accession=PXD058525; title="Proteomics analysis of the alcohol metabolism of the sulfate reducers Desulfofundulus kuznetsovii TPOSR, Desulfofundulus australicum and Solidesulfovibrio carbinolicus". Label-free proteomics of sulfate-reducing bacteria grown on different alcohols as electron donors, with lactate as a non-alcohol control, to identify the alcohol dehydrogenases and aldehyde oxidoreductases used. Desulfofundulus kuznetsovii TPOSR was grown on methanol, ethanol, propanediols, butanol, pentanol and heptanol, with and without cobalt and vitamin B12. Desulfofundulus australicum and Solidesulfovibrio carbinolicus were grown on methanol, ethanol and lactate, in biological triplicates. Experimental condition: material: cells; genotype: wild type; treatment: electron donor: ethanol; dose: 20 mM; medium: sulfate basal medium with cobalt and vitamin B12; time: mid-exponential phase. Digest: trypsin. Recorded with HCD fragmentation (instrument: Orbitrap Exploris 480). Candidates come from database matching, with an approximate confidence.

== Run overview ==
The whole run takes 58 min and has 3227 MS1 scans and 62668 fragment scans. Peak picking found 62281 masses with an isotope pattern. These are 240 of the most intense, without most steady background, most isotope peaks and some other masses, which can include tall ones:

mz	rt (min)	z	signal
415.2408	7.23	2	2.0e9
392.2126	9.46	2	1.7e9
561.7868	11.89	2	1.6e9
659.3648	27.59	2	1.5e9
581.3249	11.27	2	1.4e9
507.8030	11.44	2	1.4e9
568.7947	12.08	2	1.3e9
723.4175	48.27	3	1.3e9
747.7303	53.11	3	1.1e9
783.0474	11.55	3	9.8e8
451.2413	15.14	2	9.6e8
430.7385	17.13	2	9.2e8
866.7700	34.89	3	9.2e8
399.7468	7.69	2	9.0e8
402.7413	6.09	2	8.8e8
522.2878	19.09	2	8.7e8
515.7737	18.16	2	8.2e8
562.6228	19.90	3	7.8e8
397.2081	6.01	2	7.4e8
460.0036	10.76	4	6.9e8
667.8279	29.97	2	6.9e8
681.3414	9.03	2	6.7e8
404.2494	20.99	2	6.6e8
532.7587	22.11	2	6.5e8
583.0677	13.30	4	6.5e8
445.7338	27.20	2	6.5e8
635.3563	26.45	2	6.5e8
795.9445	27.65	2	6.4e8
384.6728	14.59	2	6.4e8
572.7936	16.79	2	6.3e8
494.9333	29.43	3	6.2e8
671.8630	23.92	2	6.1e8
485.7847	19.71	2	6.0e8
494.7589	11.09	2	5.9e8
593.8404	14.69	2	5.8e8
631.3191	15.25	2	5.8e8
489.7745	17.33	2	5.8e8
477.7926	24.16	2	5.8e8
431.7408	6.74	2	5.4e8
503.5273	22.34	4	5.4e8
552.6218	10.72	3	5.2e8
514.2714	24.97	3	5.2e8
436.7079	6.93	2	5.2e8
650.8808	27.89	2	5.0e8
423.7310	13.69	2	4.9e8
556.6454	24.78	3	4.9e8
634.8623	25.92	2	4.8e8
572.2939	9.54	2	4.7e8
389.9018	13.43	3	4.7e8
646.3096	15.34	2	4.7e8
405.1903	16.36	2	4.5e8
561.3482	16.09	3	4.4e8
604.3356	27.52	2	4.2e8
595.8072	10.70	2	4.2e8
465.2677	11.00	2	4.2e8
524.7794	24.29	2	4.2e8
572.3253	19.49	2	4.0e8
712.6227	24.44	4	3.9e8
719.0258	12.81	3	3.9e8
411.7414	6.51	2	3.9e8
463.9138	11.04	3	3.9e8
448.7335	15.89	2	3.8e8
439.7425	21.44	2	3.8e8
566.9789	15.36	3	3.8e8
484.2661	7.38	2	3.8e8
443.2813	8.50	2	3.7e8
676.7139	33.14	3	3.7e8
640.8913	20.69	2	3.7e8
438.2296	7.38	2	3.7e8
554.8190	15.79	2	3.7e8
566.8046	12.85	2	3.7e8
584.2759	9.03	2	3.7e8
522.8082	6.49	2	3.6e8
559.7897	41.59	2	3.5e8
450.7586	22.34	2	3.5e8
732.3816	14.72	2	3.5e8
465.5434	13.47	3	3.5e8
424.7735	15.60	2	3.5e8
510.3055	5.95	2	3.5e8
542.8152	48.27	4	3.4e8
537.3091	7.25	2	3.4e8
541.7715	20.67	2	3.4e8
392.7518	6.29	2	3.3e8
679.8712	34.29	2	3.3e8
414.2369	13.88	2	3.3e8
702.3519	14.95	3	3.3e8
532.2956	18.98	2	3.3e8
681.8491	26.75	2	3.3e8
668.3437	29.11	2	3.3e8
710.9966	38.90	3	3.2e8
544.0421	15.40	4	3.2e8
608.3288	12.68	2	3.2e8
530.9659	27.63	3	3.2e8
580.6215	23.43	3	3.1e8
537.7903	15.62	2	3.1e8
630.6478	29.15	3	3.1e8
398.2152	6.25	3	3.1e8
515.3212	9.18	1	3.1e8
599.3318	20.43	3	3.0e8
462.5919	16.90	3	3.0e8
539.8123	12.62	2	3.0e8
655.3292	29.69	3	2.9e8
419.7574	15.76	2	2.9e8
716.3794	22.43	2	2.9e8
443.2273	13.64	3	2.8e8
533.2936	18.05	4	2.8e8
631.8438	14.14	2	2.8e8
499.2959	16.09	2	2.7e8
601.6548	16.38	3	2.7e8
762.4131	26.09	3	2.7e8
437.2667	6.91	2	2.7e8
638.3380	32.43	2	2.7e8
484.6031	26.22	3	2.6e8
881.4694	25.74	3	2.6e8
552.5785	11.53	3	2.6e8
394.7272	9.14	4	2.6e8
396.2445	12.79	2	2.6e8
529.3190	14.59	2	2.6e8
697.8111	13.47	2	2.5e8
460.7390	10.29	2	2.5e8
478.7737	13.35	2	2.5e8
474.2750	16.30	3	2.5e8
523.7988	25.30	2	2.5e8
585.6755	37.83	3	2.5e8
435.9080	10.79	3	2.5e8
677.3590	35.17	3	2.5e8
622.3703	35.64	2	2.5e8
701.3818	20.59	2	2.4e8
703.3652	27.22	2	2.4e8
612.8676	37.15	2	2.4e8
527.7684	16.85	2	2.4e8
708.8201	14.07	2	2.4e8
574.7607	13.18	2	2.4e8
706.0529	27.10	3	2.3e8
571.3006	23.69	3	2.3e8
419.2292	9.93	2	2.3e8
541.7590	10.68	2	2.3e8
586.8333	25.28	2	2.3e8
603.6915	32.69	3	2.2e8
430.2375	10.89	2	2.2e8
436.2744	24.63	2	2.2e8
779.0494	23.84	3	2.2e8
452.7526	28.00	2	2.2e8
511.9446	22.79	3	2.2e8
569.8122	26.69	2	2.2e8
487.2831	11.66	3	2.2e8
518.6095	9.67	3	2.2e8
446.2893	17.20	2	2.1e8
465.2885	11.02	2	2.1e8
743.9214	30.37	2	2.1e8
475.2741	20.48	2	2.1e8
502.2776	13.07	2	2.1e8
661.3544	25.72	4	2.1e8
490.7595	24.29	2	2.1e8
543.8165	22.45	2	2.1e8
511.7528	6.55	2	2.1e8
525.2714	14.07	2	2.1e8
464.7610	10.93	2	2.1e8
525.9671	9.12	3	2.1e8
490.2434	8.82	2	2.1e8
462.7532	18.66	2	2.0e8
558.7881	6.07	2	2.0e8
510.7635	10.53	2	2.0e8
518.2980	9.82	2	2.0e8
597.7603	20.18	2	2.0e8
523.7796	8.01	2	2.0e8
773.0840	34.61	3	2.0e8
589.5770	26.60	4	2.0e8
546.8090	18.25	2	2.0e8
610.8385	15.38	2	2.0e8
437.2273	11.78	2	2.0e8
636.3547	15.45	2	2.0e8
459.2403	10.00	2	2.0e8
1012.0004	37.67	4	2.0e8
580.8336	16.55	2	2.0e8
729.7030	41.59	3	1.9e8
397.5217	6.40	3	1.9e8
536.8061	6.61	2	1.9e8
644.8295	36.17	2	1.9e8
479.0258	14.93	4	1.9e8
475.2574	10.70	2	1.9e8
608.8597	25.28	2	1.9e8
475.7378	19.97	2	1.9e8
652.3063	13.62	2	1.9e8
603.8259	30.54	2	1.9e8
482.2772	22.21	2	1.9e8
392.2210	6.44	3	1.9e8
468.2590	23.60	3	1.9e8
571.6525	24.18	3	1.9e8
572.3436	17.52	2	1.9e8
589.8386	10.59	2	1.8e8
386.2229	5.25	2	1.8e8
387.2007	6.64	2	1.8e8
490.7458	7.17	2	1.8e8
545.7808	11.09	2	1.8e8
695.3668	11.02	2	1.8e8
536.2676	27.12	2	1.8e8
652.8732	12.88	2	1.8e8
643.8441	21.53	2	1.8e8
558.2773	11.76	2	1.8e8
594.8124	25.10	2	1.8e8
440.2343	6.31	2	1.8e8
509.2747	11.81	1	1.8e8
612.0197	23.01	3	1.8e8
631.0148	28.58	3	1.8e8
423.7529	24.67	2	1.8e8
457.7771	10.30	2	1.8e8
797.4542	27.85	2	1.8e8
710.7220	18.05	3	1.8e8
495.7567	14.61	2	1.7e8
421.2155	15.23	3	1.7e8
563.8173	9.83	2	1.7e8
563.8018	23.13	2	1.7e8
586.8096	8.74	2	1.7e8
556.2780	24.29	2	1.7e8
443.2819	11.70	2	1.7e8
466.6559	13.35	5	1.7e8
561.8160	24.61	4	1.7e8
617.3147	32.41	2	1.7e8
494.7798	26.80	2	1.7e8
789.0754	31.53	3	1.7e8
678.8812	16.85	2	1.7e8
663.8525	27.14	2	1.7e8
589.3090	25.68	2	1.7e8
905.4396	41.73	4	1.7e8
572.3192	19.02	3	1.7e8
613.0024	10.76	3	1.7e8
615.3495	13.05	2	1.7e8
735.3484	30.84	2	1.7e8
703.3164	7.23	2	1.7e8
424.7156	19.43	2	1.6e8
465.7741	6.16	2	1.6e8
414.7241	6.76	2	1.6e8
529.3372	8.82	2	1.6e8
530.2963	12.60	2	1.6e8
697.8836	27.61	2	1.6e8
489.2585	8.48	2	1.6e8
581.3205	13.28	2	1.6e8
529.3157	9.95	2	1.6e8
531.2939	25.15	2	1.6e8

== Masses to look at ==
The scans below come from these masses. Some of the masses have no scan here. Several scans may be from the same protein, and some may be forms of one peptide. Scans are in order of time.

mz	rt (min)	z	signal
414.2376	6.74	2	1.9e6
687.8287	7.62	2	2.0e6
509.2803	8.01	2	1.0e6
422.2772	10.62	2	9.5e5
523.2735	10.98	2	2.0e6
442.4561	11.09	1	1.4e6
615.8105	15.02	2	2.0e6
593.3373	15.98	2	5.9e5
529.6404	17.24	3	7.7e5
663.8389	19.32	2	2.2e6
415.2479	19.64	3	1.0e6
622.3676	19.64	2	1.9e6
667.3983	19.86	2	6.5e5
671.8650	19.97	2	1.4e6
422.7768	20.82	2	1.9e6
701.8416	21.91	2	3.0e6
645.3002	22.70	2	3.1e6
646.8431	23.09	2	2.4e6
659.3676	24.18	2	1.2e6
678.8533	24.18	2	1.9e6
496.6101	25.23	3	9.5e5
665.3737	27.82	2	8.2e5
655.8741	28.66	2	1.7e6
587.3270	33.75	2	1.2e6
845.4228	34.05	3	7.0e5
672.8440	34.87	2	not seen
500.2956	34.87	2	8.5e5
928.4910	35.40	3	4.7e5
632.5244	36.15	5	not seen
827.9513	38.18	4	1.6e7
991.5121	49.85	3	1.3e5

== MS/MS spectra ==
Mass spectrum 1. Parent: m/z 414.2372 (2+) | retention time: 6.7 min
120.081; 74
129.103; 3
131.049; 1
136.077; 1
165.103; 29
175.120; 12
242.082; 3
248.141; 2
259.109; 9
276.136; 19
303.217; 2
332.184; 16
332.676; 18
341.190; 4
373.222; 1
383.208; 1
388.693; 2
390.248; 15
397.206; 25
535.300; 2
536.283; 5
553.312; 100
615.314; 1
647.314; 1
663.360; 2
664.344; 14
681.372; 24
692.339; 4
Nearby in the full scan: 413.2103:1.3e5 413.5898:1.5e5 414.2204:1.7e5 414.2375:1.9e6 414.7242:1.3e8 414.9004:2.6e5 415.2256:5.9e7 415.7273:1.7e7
Peptide candidates: unknown

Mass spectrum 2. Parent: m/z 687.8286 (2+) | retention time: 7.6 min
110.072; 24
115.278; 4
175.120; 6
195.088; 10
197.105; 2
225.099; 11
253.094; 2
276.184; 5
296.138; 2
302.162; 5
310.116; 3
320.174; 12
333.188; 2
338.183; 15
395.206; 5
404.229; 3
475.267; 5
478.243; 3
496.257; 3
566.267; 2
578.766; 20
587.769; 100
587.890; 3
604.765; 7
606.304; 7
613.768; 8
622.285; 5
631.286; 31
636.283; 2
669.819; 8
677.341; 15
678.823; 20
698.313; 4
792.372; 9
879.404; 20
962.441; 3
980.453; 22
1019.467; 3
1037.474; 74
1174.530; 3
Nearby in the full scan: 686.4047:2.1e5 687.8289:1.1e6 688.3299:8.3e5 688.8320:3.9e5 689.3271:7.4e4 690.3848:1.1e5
Peptide candidates: {"ISHGTSDAMAASAR": "99%"}
Peak annotations: imm(H) = 110.072, y1 = 175.120, internal HG = 195.088, internal SH-28 = 197.105, internal SH = 225.099, internal HGT = 296.138, b3-18 = 320.174, y3 = 333.188, b3 = 338.183, b4 = 395.206, y4 = 404.229, y5 = 475.267, b5-18 = 478.243, b5 = 496.257, y12-18^2 = 578.766, y12^2 = 587.769, y6 = 606.304, y13-18^2 = 622.285, y13^2 = 631.286, y7 = 677.341, precursor-18^2 = 678.823, b7 = 698.313, y8 = 792.372, y9 = 879.404, y10-18 = 962.441, y10 = 980.453, y11-18 = 1019.467, y11 = 1037.474, y12 = 1174.530

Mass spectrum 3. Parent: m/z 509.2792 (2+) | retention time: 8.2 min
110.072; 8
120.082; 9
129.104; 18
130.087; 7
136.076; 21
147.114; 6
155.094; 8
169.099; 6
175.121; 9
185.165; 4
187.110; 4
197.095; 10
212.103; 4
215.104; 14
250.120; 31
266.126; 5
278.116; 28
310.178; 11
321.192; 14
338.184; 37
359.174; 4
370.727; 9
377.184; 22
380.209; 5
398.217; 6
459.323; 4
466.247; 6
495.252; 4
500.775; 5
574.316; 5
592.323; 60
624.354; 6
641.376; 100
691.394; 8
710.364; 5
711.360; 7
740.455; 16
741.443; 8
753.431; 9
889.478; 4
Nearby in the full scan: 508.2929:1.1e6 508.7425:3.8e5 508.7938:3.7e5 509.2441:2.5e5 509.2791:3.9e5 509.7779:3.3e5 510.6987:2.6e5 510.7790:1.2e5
Peptide candidates: {"NYVPSGPKR": "45%"}
Peak annotations: imm(Y) = 136.076, y1 = 175.121, a2 = 250.120, b2 = 278.116, y6^2 = 321.192, b3-18 = 359.174, y7^2 = 370.727, b3 = 377.184, y6-17 = 624.354, y6 = 641.376

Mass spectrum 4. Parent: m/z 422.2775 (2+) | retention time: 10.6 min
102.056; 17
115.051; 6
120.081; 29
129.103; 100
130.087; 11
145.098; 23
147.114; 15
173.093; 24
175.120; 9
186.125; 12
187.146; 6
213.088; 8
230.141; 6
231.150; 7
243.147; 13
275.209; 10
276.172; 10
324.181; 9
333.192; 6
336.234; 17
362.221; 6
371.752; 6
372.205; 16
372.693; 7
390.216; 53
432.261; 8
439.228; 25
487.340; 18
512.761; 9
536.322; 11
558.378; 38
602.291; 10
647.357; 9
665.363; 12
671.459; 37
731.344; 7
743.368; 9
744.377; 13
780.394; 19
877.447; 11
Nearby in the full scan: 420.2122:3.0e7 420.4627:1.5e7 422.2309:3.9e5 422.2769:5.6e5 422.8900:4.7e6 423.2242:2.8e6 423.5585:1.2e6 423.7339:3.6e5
Peptide candidates: {"TALAALKR": "95%"}
Peak annotations: a2 = 145.098, b2 = 173.093, y1 = 175.120, y6^2 = 336.234, y7^2 = 371.752, y4 = 487.340, y5 = 558.378, y6 = 671.459

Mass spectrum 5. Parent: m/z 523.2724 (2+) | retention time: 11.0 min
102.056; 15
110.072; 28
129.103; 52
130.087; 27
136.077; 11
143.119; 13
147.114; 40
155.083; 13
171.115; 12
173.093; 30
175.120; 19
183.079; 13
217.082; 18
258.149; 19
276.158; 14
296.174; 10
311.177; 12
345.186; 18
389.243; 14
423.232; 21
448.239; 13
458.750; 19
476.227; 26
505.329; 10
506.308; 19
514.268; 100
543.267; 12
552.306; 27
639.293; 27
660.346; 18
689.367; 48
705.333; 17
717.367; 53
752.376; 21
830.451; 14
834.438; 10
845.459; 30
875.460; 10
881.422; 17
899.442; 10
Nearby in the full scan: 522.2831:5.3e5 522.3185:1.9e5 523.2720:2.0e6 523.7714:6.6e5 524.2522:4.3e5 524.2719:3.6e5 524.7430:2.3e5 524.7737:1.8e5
Peptide candidates: {"EAGVHYLEK": "99%"}
Peak annotations: a1 = 102.056, imm(H) = 110.072, y1-18 = 129.103, y1-17 = 130.087, imm(Y) = 136.077, y1 = 147.114, a2 = 173.093, b2-18 = 183.079, y2-18 = 258.149, y2 = 276.158, y5^2 = 345.186, y3 = 389.243, y7^2 = 423.232, y8^2 = 458.750, b5-18 = 476.227, precursor-18^2 = 514.268, y4 = 552.306, b6-18 = 639.293, y5 = 689.367, b7-18 = 752.376, y7 = 845.459, b8-18 = 881.422, b8 = 899.442

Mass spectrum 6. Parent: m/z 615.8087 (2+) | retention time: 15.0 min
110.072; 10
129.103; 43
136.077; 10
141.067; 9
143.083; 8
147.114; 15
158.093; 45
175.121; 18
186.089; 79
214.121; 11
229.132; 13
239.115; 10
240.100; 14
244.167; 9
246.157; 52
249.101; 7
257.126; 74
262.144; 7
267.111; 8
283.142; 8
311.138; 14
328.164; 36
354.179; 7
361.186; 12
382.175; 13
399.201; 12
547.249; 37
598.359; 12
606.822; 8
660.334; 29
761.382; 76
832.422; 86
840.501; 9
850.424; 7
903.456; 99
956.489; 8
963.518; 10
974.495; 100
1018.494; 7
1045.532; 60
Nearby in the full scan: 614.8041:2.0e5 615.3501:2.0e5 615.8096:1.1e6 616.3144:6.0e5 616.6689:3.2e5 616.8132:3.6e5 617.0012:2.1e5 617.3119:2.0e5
Peptide candidates: {"NAAAAATLADDAR": "99%"}
Peak annotations: internal AA = 143.083, a2 = 158.093, y1 = 175.121, b2 = 186.089, internal AAA = 214.121, a3 = 229.132, b3-18 = 239.115, b3-17 = 240.100, y2 = 246.157, b3 = 257.126, b4-17 = 311.138, b4 = 328.164, y3 = 361.186, b5-17 = 382.175, b5 = 399.201, y5 = 547.249, y6 = 660.334, y7 = 761.382, y8 = 832.422, y9 = 903.456, y10-18 = 956.489, y10 = 974.495, y11 = 1045.532

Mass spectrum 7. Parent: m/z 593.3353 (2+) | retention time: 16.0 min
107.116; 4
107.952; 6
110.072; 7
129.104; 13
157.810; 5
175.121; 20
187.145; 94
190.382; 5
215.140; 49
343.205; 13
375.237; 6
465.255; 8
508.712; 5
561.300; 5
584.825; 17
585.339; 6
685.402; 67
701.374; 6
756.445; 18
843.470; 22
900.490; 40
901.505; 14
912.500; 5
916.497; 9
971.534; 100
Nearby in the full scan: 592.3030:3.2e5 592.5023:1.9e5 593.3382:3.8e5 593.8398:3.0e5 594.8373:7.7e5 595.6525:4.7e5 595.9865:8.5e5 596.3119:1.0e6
Peptide candidates: {"TLAGSAPNVTVR": "99%"}
Peak annotations: y1 = 175.121, a2 = 187.145, b2 = 215.140, y6^2 = 343.205, y3 = 375.237, precursor-17^2 = 584.825, y6 = 685.402, y7 = 756.445, y8 = 843.470, y9 = 900.490, b10 = 912.500, y10 = 971.534

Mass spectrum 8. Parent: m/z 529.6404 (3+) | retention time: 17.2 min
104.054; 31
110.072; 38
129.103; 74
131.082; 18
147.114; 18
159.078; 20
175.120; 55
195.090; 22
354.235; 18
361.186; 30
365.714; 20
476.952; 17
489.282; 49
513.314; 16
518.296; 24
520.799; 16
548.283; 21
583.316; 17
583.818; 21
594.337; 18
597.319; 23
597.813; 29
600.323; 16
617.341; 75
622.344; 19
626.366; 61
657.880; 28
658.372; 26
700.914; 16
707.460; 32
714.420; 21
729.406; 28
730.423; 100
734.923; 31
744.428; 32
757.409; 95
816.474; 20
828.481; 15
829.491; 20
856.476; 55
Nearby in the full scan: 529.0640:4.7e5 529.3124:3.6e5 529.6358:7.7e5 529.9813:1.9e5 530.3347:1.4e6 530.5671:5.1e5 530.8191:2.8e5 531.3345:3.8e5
Peptide candidates: {"LRELNMVIQKGER picked at isotope +1": "99%"}
Peak annotations: imm(M) = 104.054, y1 = 175.120, y3 = 361.186, y6^2 = 365.714, y4 = 489.282, y10^2 = 594.337, y5 = 617.341, b5 = 626.366, y6 = 730.423, b6 = 757.409, a7 = 828.481, y7 = 829.491, b7 = 856.476

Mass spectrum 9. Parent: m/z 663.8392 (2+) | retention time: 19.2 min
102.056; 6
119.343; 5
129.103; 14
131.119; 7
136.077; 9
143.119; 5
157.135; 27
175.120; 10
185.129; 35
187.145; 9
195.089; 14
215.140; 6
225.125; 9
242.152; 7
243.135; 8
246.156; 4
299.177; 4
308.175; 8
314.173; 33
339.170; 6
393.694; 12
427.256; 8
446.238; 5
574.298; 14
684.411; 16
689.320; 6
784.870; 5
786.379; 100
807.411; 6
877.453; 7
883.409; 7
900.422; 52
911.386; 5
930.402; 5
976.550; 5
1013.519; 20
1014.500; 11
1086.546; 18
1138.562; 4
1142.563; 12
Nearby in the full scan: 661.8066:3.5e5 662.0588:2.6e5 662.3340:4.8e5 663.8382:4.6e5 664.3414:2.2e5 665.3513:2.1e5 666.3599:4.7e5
Peptide candidates: {"ALELNPDQAEAR": "99%"}
Peak annotations: imm(E) = 102.056, a2 = 157.135, y1 = 175.120, b2 = 185.129, internal LE-28 = 215.140, internal LE-18 = 225.125, internal LE = 243.135, y2 = 246.156, b3 = 314.173, y7^2 = 393.694, b4 = 427.256, y4 = 446.238, y5 = 574.298, y6 = 689.320, y7 = 786.379, y8-17 = 883.409, y8 = 900.422, y9 = 1013.519, y10 = 1142.563

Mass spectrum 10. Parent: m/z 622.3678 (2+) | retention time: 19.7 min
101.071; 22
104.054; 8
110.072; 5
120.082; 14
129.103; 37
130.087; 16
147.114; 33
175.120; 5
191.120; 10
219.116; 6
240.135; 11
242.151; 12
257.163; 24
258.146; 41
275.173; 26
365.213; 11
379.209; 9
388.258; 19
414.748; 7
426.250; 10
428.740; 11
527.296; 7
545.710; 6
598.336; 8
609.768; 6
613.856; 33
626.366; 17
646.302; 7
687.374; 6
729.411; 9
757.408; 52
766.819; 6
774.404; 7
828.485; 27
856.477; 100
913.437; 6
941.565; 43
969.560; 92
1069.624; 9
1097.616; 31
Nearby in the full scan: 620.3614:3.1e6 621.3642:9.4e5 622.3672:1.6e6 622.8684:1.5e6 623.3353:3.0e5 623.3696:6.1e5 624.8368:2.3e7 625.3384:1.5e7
Peptide candidates: {"LRELNMVIQK": "99%"}
Peak annotations: imm(Q) = 101.071, imm(M) = 104.054, y1-18 = 129.103, y1-17 = 130.087, y1 = 147.114, internal IQ = 242.151, y2-18 = 257.163, y2-17 = 258.146, y2 = 275.173, b6^2 = 379.209, y3 = 388.258, b7^2 = 428.740, precursor-17^2 = 613.856, b5 = 626.366, a6 = 729.411, b6 = 757.408, a7 = 828.485, b7 = 856.477, a8 = 941.565, b8 = 969.560, a9 = 1069.624, b9 = 1097.616

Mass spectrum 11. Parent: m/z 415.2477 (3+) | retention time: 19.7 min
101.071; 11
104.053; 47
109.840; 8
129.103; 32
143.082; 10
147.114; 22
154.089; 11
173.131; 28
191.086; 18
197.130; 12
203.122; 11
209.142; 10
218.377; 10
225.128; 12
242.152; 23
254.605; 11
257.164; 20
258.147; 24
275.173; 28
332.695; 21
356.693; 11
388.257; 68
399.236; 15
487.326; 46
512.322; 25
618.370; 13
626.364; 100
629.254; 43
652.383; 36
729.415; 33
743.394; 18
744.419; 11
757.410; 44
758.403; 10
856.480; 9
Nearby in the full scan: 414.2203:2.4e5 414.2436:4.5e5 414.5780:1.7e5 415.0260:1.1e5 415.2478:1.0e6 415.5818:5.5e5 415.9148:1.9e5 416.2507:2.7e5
The same neutral mass as scan 10, at another charge and at about the same time. The peaks in common include that scan's b5, b6, b7, y1, y2 and y3.
Peptide candidates: {"LRELNMVIQK": "99%"}
Peak annotations: imm(Q) = 101.071, imm(M) = 104.053, y1-18 = 129.103, y1 = 147.114, internal IQ = 242.152, y2-18 = 257.164, y2-17 = 258.147, y2 = 275.173, y3 = 388.257, b3 = 399.236, y4 = 487.326, b4 = 512.322, y5 = 618.370, b5 = 626.364, a6 = 729.415, b6 = 757.410, b7 = 856.480

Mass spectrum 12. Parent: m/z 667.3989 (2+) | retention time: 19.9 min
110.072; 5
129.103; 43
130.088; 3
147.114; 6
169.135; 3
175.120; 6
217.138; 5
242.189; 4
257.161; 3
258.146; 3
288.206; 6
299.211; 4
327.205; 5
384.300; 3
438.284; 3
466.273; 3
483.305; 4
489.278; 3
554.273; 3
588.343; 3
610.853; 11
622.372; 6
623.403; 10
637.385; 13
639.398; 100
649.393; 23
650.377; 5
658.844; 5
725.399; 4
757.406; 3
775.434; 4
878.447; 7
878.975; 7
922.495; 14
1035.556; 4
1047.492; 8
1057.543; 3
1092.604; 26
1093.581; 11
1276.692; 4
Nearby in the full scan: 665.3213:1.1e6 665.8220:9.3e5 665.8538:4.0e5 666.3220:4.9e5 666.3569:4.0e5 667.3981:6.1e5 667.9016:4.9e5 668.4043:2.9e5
Peptide candidates: {"IKGIFSTQAIQK": "95%"}
Peak annotations: y1-18 = 129.103, y1-17 = 130.088, y1 = 147.114, b2 = 242.189, y2-18 = 257.161, y2-17 = 258.146, b3 = 299.211, y11^2 = 610.853, y7-18 = 757.406, y7 = 775.434, y8 = 922.495, y10 = 1092.604

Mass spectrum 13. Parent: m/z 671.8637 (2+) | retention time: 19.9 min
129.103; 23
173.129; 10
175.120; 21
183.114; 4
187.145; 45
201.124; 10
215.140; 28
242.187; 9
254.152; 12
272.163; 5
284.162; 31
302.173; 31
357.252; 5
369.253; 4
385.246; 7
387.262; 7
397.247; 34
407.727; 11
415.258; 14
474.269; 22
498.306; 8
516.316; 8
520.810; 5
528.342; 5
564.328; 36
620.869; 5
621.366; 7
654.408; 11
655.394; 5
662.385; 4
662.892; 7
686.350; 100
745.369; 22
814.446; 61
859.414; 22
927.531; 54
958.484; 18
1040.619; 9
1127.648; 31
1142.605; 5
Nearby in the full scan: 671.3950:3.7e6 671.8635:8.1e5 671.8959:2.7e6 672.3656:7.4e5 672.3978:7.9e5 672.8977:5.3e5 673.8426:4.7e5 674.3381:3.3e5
Peptide candidates: {"VTAIVNPASSPMR": "99%"}
Peak annotations: a2 = 173.129, y1 = 175.120, b2-18 = 183.114, b2 = 201.124, b3-18 = 254.152, b3 = 272.163, a4 = 357.252, b4 = 385.246, y7 = 745.369, y8 = 859.414, y9 = 958.484, y11 = 1142.605
Probable second peptide in the scan: TLSIIKPDAVER/2 at m/z 671.39, with b2 = 215.140, b3 = 302.173, b4 = 415.258, y4 = 474.269, b5 = 528.342, y6 = 686.350, y7 = 814.446, y8 = 927.531, y9 = 1040.619, y10 = 1127.648

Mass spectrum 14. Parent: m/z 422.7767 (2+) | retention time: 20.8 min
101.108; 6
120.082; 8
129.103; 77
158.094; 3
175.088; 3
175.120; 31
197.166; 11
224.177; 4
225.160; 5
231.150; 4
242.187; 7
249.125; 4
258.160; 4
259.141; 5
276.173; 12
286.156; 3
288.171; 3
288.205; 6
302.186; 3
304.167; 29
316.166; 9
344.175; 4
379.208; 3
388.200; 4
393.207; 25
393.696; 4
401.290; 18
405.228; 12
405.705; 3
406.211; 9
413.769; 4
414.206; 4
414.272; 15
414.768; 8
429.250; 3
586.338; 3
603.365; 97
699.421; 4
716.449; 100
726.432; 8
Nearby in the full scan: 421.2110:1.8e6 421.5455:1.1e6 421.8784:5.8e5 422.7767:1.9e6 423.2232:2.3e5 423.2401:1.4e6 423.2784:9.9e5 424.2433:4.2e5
Peptide candidates: {"KLLAMLR": "65%", "KLIAMLR": "10%"}
The sequence fits with Ile and with Leu.
Peak annotations for the leading candidate: a1 = 101.108, y1-17 = 158.094, y1 = 175.120, b2-18 = 224.177, b2-17 = 225.160, b2 = 242.187, y2 = 288.205, y5^2 = 302.186, precursor-18^2 = 413.769, y5-17 = 586.338, y5 = 603.365, y6-17 = 699.421, y6 = 716.449

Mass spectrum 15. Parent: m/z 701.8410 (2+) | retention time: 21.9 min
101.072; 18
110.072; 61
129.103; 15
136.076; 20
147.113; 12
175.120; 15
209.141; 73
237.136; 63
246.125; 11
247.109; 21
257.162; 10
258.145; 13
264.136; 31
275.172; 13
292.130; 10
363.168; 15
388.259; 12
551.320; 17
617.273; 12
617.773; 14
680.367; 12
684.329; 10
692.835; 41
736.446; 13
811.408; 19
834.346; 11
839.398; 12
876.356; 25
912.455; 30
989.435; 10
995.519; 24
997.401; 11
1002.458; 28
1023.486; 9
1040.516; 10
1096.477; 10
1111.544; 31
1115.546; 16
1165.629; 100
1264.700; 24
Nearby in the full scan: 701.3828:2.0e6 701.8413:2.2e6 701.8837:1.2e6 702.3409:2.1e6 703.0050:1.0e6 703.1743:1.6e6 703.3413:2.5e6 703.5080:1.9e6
Peptide candidates: {"QYAQTMEYLQK": "99%"}
Peak annotations: a1 = 101.072, y1-18 = 129.103, imm(Y) = 136.076, y1 = 147.113, y2-18 = 257.162, y2-17 = 258.145, a2 = 264.136, y2 = 275.172, b2 = 292.130, b3 = 363.168, y3 = 388.259, y4 = 551.320, y5 = 680.367, precursor-18^2 = 692.835, y6 = 811.408, b7-18 = 834.346, y7 = 912.455, b8-18 = 997.401, y8-17 = 1023.486, y8 = 1040.516, y9 = 1111.544

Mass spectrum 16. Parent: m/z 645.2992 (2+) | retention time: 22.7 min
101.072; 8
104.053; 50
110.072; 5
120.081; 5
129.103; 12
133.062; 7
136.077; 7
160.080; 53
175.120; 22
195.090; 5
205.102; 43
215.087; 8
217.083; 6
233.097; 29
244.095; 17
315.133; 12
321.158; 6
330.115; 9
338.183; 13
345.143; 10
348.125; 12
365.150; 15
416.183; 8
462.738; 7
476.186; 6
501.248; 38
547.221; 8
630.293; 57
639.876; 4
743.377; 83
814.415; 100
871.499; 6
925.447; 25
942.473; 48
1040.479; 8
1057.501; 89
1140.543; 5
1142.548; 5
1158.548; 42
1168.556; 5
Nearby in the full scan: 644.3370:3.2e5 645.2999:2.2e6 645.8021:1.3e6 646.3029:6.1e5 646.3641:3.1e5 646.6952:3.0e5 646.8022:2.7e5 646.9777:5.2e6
Peptide candidates: {"MTDQALEYYR": "99%"}
Peak annotations: imm(Q) = 101.072, imm(M) = 104.053, imm(Y) = 136.077, y1 = 175.120, a2 = 205.102, b2-18 = 215.087, internal TD = 217.083, b2 = 233.097, internal DQ = 244.095, internal DQA = 315.133, y2-17 = 321.158, b3-18 = 330.115, y2 = 338.183, internal TDQ = 345.143, b3 = 348.125, internal TDQA = 416.183, y7-18^2 = 462.738, b4 = 476.186, y3 = 501.248, b5 = 547.221, y4 = 630.293, y5 = 743.377, y6 = 814.415, y7-17 = 925.447, y7 = 942.473, y8-17 = 1040.479, y8 = 1057.501, y9-18 = 1140.543, y9 = 1158.548

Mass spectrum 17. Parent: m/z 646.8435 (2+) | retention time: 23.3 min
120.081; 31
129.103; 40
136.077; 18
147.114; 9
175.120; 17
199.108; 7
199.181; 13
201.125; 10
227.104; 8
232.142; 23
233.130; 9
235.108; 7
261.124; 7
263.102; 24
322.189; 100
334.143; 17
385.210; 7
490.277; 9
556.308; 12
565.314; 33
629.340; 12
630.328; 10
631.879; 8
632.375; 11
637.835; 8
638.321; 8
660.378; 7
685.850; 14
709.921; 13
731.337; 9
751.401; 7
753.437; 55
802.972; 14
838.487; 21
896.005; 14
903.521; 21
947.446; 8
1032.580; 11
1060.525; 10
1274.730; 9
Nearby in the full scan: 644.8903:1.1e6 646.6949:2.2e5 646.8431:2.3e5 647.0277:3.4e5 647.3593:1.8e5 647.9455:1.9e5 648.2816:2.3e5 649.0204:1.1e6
Peptide candidates: not identified

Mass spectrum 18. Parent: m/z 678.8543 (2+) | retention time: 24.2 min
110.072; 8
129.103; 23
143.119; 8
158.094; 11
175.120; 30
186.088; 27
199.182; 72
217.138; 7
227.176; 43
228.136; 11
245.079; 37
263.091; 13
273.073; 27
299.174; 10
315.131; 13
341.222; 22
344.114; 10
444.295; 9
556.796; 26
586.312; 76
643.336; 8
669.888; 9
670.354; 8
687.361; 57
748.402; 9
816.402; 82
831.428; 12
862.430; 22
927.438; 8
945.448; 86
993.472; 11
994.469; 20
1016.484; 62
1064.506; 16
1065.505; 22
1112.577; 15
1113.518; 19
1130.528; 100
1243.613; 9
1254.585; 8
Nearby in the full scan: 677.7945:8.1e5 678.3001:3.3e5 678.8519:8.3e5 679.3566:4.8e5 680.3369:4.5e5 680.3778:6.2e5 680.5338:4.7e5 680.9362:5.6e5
Peptide candidates: {"LLNAEETPQWR": "99%"}
Peak annotations: y1-17 = 158.094, y1 = 175.120, internal NA = 186.088, a2 = 199.182, b2 = 227.176, internal LN = 228.136, internal LNA = 299.174, internal NAE = 315.131, b3 = 341.222, y4 = 586.312, y5 = 687.361, y6 = 816.402, y7-18 = 927.438, y7 = 945.448, y8 = 1016.484, y9 = 1130.528, y10 = 1243.613

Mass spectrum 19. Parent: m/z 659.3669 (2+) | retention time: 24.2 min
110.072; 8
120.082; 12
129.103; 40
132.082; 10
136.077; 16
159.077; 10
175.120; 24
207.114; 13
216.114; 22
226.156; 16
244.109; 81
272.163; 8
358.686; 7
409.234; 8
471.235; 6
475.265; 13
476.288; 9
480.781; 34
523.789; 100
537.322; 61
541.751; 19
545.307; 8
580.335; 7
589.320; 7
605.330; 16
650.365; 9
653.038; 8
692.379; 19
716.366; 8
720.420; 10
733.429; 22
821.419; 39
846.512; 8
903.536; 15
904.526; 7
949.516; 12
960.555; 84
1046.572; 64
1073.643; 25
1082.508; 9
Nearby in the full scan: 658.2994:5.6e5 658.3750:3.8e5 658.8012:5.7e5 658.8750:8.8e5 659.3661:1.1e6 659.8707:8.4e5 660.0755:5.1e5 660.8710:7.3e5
Peptide candidates: {"TGLPKEFEAIGR": "99%"}
Peak annotations: imm(F) = 120.082, b2 = 159.077, y1 = 175.120, b3 = 272.163, y8^2 = 475.265, y9^2 = 523.789, y5 = 545.307, y10^2 = 580.335, precursor-18^2 = 650.365, y6 = 692.379, y7 = 821.419, y8 = 949.516, y9 = 1046.572

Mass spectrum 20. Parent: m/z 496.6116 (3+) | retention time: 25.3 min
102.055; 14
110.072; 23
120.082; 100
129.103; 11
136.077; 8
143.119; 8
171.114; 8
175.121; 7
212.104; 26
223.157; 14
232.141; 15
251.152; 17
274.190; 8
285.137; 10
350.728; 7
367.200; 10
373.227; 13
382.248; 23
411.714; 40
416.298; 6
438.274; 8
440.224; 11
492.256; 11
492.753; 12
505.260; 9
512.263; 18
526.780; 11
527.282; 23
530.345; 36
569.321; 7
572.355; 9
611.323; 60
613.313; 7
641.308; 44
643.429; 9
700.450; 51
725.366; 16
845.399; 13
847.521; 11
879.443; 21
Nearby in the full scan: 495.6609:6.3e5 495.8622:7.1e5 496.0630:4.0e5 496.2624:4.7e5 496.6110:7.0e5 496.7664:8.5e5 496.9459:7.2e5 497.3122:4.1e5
Peptide candidates: {"HLFNEFGINLRK": "99%"}
Peak annotations: imm(E) = 102.055, imm(H) = 110.072, imm(F) = 120.082, y1-18 = 129.103, a2 = 223.157, b2 = 251.152, y6^2 = 350.728, y3 = 416.298, b4 = 512.263, y4 = 530.345, a5 = 613.313, b5 = 641.308, y5 = 643.429, y6 = 700.450, b7 = 845.399, y7 = 847.521
Probable second peptide in the scan: IGPNPFKGY/2 at m/z 496.77, with b2 = 171.114, y3 = 367.200, y5 = 611.323, y6 = 725.366, y8 = 879.443

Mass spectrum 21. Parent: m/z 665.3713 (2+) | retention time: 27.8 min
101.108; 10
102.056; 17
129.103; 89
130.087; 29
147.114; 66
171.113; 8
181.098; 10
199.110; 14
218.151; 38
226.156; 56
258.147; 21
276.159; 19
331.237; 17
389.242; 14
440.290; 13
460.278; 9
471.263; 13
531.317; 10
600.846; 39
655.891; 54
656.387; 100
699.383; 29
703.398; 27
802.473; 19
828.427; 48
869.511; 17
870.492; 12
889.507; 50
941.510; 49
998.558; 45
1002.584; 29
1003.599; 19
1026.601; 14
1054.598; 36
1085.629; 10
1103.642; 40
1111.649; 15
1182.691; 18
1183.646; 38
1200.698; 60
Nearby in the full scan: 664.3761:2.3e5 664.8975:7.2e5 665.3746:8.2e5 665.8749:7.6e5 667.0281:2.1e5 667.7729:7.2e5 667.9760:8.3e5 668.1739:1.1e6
Peptide candidates: {"RNISLDELLEK": "90%"}
Peak annotations: imm(K) = 101.108, imm(E) = 102.056, y1-18 = 129.103, y1-17 = 130.087, y1 = 147.114, y2-18 = 258.147, y2 = 276.159, y3 = 389.242, b6 = 699.383, b7 = 828.427, b8 = 941.510, a9 = 1026.601, b9 = 1054.598, b10 = 1183.646

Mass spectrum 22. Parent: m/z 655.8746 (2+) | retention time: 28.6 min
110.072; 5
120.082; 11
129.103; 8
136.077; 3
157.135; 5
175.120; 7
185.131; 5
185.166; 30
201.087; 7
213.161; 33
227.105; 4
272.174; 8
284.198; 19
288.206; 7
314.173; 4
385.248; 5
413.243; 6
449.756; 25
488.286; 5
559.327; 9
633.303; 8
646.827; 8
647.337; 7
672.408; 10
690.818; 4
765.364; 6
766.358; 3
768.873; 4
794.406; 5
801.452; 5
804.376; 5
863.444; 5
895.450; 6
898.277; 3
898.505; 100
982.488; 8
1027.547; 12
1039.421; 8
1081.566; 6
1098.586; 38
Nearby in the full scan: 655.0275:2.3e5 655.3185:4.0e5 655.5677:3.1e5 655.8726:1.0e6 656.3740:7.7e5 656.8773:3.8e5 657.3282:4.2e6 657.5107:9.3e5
Peptide candidates: {"VLAEPELAAELR": "99%"}
Peak annotations: internal LA-28 = 157.135, y1 = 175.120, internal LA = 185.131, a2 = 185.166, internal AE = 201.087, b2 = 213.161, internal EP = 227.105, b3 = 284.198, y2 = 288.206, internal LAE = 314.173, a4 = 385.248, b4 = 413.243, y8^2 = 449.756, y4 = 488.286, y5 = 559.327, y6 = 672.408, y7 = 801.452, y8 = 898.505, y9 = 1027.547, y10-17 = 1081.566, y10 = 1098.586

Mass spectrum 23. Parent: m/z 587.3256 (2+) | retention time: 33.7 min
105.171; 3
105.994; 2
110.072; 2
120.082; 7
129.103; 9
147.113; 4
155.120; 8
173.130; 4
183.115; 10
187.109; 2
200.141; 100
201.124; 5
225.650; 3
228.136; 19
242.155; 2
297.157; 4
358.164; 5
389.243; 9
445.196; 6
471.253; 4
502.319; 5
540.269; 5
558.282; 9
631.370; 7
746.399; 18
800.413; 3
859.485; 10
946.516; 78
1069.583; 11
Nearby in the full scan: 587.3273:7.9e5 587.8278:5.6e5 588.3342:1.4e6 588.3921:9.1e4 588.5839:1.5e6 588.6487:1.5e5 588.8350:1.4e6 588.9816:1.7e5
Peptide candidates: {"NISLDELLEK": "99%"}
Peak annotations: y1-18 = 129.103, y1 = 147.113, internal IS-28 = 173.130, internal IS-18 = 183.115, a2 = 200.141, internal IS = 201.124, b2 = 228.136, b3-18 = 297.157, internal LDE = 358.164, y3 = 389.243, internal SLDE = 445.196, y5 = 631.370, y6 = 746.399, y7 = 859.485, y8 = 946.516

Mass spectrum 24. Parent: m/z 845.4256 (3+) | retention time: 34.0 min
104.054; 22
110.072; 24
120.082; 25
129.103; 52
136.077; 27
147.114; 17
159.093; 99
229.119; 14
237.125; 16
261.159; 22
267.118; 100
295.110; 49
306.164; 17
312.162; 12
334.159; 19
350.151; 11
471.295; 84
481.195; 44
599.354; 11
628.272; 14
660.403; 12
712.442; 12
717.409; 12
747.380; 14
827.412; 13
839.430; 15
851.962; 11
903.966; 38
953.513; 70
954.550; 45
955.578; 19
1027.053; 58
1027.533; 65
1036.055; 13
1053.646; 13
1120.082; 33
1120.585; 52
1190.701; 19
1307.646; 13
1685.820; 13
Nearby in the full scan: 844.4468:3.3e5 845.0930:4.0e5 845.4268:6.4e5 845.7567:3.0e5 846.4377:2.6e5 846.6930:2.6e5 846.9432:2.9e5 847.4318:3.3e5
Peptide candidates: {"MYWFVEEDDKHVLEIQPLNK picked at isotope +1": "99%"}
Peak annotations: imm(M) = 104.054, imm(H) = 110.072, imm(F) = 120.082, y1-18 = 129.103, imm(Y) = 136.077, y1 = 147.114, imm(W) = 159.093, internal VE = 229.119, y2 = 261.159, a2 = 267.118, b2 = 295.110, internal WF-28 = 306.164, internal WF = 334.159, internal YW = 350.151, y4 = 471.295, b3 = 481.195, y5 = 599.354, b4 = 628.272, y6 = 712.442, y12^2 = 717.409, y14^2 = 839.430, y15^2 = 903.966, y16^2 = 953.513, y8 = 954.550, y17^2 = 1027.053, y9 = 1053.646, y18^2 = 1120.082, y18^2 13C = 1120.585, y10 = 1190.701

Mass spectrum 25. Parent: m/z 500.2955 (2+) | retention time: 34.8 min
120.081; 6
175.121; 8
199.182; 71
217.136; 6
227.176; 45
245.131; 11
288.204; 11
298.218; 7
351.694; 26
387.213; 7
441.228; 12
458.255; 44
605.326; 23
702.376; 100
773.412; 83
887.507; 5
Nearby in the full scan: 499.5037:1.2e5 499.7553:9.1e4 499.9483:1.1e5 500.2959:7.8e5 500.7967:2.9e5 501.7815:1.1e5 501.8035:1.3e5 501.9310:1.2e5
Peptide candidates: {"LIAPFPWR": "95%"}
Peak annotations: imm(F) = 120.081, y1 = 175.121, a2 = 199.182, internal PF-28 = 217.136, b2 = 227.176, internal PF = 245.131, b3 = 298.218, y5^2 = 351.694, y6^2 = 387.213, y3-17 = 441.228, y3 = 458.255, y4 = 605.326, y5 = 702.376, y6 = 773.412

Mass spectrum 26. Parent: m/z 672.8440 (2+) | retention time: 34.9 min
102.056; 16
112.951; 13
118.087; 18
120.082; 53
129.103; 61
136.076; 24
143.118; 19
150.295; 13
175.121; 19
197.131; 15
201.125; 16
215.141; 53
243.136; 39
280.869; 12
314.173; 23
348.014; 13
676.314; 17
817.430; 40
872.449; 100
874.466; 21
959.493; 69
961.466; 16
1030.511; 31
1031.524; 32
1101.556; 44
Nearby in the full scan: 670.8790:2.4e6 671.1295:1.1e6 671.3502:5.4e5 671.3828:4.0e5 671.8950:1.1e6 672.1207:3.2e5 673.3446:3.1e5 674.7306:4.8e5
Peptide candidates: {"ELAASPVEWWR picked at isotope +1": "98%"}
Peak annotations: a1 = 102.056, y1 = 175.121, internal PV = 197.131, a2 = 215.141, b2 = 243.136, b3 = 314.173, y6 = 872.449, y8 = 1030.511, y9 = 1101.556

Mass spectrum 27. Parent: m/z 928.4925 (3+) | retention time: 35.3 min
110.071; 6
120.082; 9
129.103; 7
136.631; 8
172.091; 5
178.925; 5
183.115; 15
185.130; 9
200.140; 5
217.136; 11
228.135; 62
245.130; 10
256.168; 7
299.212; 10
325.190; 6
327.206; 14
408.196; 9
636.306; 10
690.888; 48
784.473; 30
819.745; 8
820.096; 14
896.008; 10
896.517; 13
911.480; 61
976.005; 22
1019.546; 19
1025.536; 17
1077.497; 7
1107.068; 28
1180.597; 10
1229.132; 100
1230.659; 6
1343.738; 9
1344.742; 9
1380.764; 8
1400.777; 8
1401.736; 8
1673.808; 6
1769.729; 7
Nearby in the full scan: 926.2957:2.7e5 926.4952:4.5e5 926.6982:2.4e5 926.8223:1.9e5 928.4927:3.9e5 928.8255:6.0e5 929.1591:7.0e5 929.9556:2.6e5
Peptide candidates: {"GAVVPFYVEPGTADPDRLDPAALSAVR": "90%"}
Peak annotations: imm(F) = 120.082, internal AL = 185.130, a3 = 200.140, internal PF-28 = 217.136, b3 = 228.135, internal PF = 245.130, internal AAL = 256.168, a4 = 299.212, b4 = 327.206, internal PFY = 408.196, internal PFYVE = 636.306, y13^2 = 690.888, y8 = 784.473, y18^2 = 911.480, y19^2 = 976.005, y20^2 = 1025.536, y21^2 = 1107.068, y22^2 = 1180.597, y23^2 = 1229.132, y13 = 1380.764

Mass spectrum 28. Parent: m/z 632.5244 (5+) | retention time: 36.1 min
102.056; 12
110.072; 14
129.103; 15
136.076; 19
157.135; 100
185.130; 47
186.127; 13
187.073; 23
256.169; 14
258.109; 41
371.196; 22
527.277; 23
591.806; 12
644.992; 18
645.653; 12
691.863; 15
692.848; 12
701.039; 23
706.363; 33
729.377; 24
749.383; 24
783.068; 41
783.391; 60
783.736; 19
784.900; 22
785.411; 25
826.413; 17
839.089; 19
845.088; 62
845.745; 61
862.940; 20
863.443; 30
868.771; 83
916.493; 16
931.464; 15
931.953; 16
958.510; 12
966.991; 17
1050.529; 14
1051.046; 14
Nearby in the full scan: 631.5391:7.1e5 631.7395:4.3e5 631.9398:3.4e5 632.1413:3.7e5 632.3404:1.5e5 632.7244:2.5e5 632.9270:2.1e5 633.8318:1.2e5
Peptide candidates: {"AIADALAGETEALAHQVDTVEHGAVEQKER": "99%"}
Peak annotations: imm(E) = 102.056, imm(H) = 110.072, a2 = 157.135, b2 = 185.130, internal AD = 187.073, b3 = 256.169, internal EQ = 258.109, b4 = 371.196, y9^2 = 527.277, y10^2 = 591.806, y17^3 = 644.992, y12^2 = 691.863, y19^3 = 706.363, y20^3 = 749.383, y21^3 = 783.068, y23^3 = 845.088, y15^2 = 862.940, y15^2 13C = 863.443, y24^3 = 868.771, y8 = 916.493, y16^2 = 931.464, y17^2 = 966.991, y19-17^2 = 1050.529

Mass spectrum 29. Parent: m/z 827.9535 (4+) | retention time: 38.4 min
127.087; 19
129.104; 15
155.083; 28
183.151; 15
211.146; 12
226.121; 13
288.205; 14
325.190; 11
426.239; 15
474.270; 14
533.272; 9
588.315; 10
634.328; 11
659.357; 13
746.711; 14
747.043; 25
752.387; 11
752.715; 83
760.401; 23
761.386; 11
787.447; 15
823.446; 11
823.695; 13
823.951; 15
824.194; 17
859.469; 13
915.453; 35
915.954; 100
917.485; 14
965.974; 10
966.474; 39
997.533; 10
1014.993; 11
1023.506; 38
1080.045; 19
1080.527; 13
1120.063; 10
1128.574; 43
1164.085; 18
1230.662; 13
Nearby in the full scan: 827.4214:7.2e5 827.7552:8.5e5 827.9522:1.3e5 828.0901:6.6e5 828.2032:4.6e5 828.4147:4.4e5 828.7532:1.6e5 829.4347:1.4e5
Peptide candidates: no reliable match

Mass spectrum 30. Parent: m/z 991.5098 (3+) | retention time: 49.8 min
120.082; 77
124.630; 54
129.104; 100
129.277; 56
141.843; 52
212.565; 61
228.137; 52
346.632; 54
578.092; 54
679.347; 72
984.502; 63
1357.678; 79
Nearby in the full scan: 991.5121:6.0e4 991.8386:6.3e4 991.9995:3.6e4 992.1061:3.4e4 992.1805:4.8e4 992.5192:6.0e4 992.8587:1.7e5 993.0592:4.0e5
Peptide candidates: {"NISLDELLEKFSPEPEFYVSTVYPR": "60%"}
Peak annotations: imm(F) = 120.082, b2 = 228.137, y11^2 = 679.347, y8 = 984.502, y11 = 1357.678

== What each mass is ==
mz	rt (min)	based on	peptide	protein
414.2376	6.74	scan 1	unknown	-
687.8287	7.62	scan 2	ISHGTSDAMAASAR	Methyl-accepting chemotaxis protein (A0A4P6HL20)
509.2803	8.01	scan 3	NYVPSGPKR (only a guess)	Uncharacterized protein (A0A4V0YQL5), if the peptide is right
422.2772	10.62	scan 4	TALAALKR	Spore protein YkvP/CgeB glycosyl transferase-like domain-containing protein (A0A4P6HNY7)
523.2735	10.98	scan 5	EAGVHYLEK	Spore protein YkvP/CgeB glycosyl transferase-like domain-containing protein (A0A4P6HNY7)
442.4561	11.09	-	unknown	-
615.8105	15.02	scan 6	NAAAAATLADDAR	Methyl-accepting chemotaxis protein (A0A4P6HL20)
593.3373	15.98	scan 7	TLAGSAPNVTVR	Glycosyltransferase (A0A4P6HR33)
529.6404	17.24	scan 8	LRELNMVIQKGER picked at isotope +1	Uncharacterized protein (A0A4V0YQL5)
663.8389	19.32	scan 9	ALELNPDQAEAR	Uncharacterized protein (A0A4V0YQL5)
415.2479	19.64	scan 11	LRELNMVIQK	Uncharacterized protein (A0A4V0YQL5)
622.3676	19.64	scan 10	LRELNMVIQK	Uncharacterized protein (A0A4V0YQL5)
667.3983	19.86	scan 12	IKGIFSTQAIQK	Uncharacterized protein (A0A4V0YQL5)
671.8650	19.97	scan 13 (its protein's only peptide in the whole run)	VTAIVNPASSPMR	Putative regulatory protein C3Y92_05490 (A0A4P6HJS5) (rests on one peptide)
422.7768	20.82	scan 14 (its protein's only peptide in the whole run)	KLLAMLR (uncertain)	Anti-sigma factor antagonist (A0A4P6HP68), if the peptide is right (rests on one peptide)
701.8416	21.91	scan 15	QYAQTMEYLQK	Uncharacterized protein (A0A4V0YQL5)
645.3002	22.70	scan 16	MTDQALEYYR	Uncharacterized protein (A0A4V0YQL5)
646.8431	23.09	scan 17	unknown	-
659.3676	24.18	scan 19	TGLPKEFEAIGR	Methyl-accepting chemotaxis protein (A0A4P6HL20)
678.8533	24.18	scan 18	LLNAEETPQWR	Methyl-accepting chemotaxis protein (A0A4P6HL20)
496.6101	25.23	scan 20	HLFNEFGINLRK	Uncharacterized protein (A0A4V0YQL5)
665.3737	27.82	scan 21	RNISLDELLEK	Uncharacterized protein (A0A4V0YQL5)
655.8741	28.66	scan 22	VLAEPELAAELR	Glycosyltransferase (A0A4P6HR33)
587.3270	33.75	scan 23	NISLDELLEK	Uncharacterized protein (A0A4V0YQL5)
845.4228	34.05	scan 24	MYWFVEEDDKHVLEIQPLNK picked at isotope +1	Uncharacterized protein (A0A4V0YQL5)
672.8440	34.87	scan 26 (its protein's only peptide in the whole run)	ELAASPVEWWR picked at isotope +1	Phosphodiesterase (A0A4P6HP55) (rests on one peptide)
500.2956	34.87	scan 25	LIAPFPWR	Glycosyltransferase (A0A4P6HR33)
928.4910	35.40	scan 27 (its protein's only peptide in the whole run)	GAVVPFYVEPGTADPDRLDPAALSAVR	Glycosyl transferase (A0A4P6HPK1) (rests on one peptide)
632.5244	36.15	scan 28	AIADALAGETEALAHQVDTVEHGAVEQKER	Methyl-accepting chemotaxis protein (A0A4P6HL20)
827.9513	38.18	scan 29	unknown	-
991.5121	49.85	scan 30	NISLDELLEKFSPEPEFYVSTVYPR (uncertain)	Uncharacterized protein (A0A4V0YQL5), if the peptide is right

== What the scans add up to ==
- Scans 2, 6, 18, 19 and 28: 5 peptides of Methyl-accepting chemotaxis protein (C3Y92_11605, A0A4P6HL20, Solidesulfovibrio carbinolicus). These scans cover residues 140-150, 232-243, 395-424, 445-457 and 634-647 of its 675 residues.
- Scans 4 and 5: 2 peptides of Spore protein YkvP/CgeB glycosyl transferase-like domain-containing protein (C3Y92_11330, A0A4P6HNY7, Solidesulfovibrio carbinolicus). These scans cover residues 324-332 and 496-503 of its 510 residues.
- Scans 7, 22 and 25: 3 peptides of Glycosyltransferase (C3Y92_18900, A0A4P6HR33, Solidesulfovibrio carbinolicus). These scans cover residues 387-398, 408-415 and 669-680 of its 713 residues.
- Scans 8, 9, 10, 11, 12, 15, 16, 20, 21, 23 and 24: 10 peptides of Uncharacterized protein (C3Y92_05480, A0A4V0YQL5, Solidesulfovibrio carbinolicus). These scans cover residues 20-31, 45-64, 73-83, 99-111, 175-186, 189-198 and 223-245 of its 296 residues. Scans 3 and 30 may belong here too.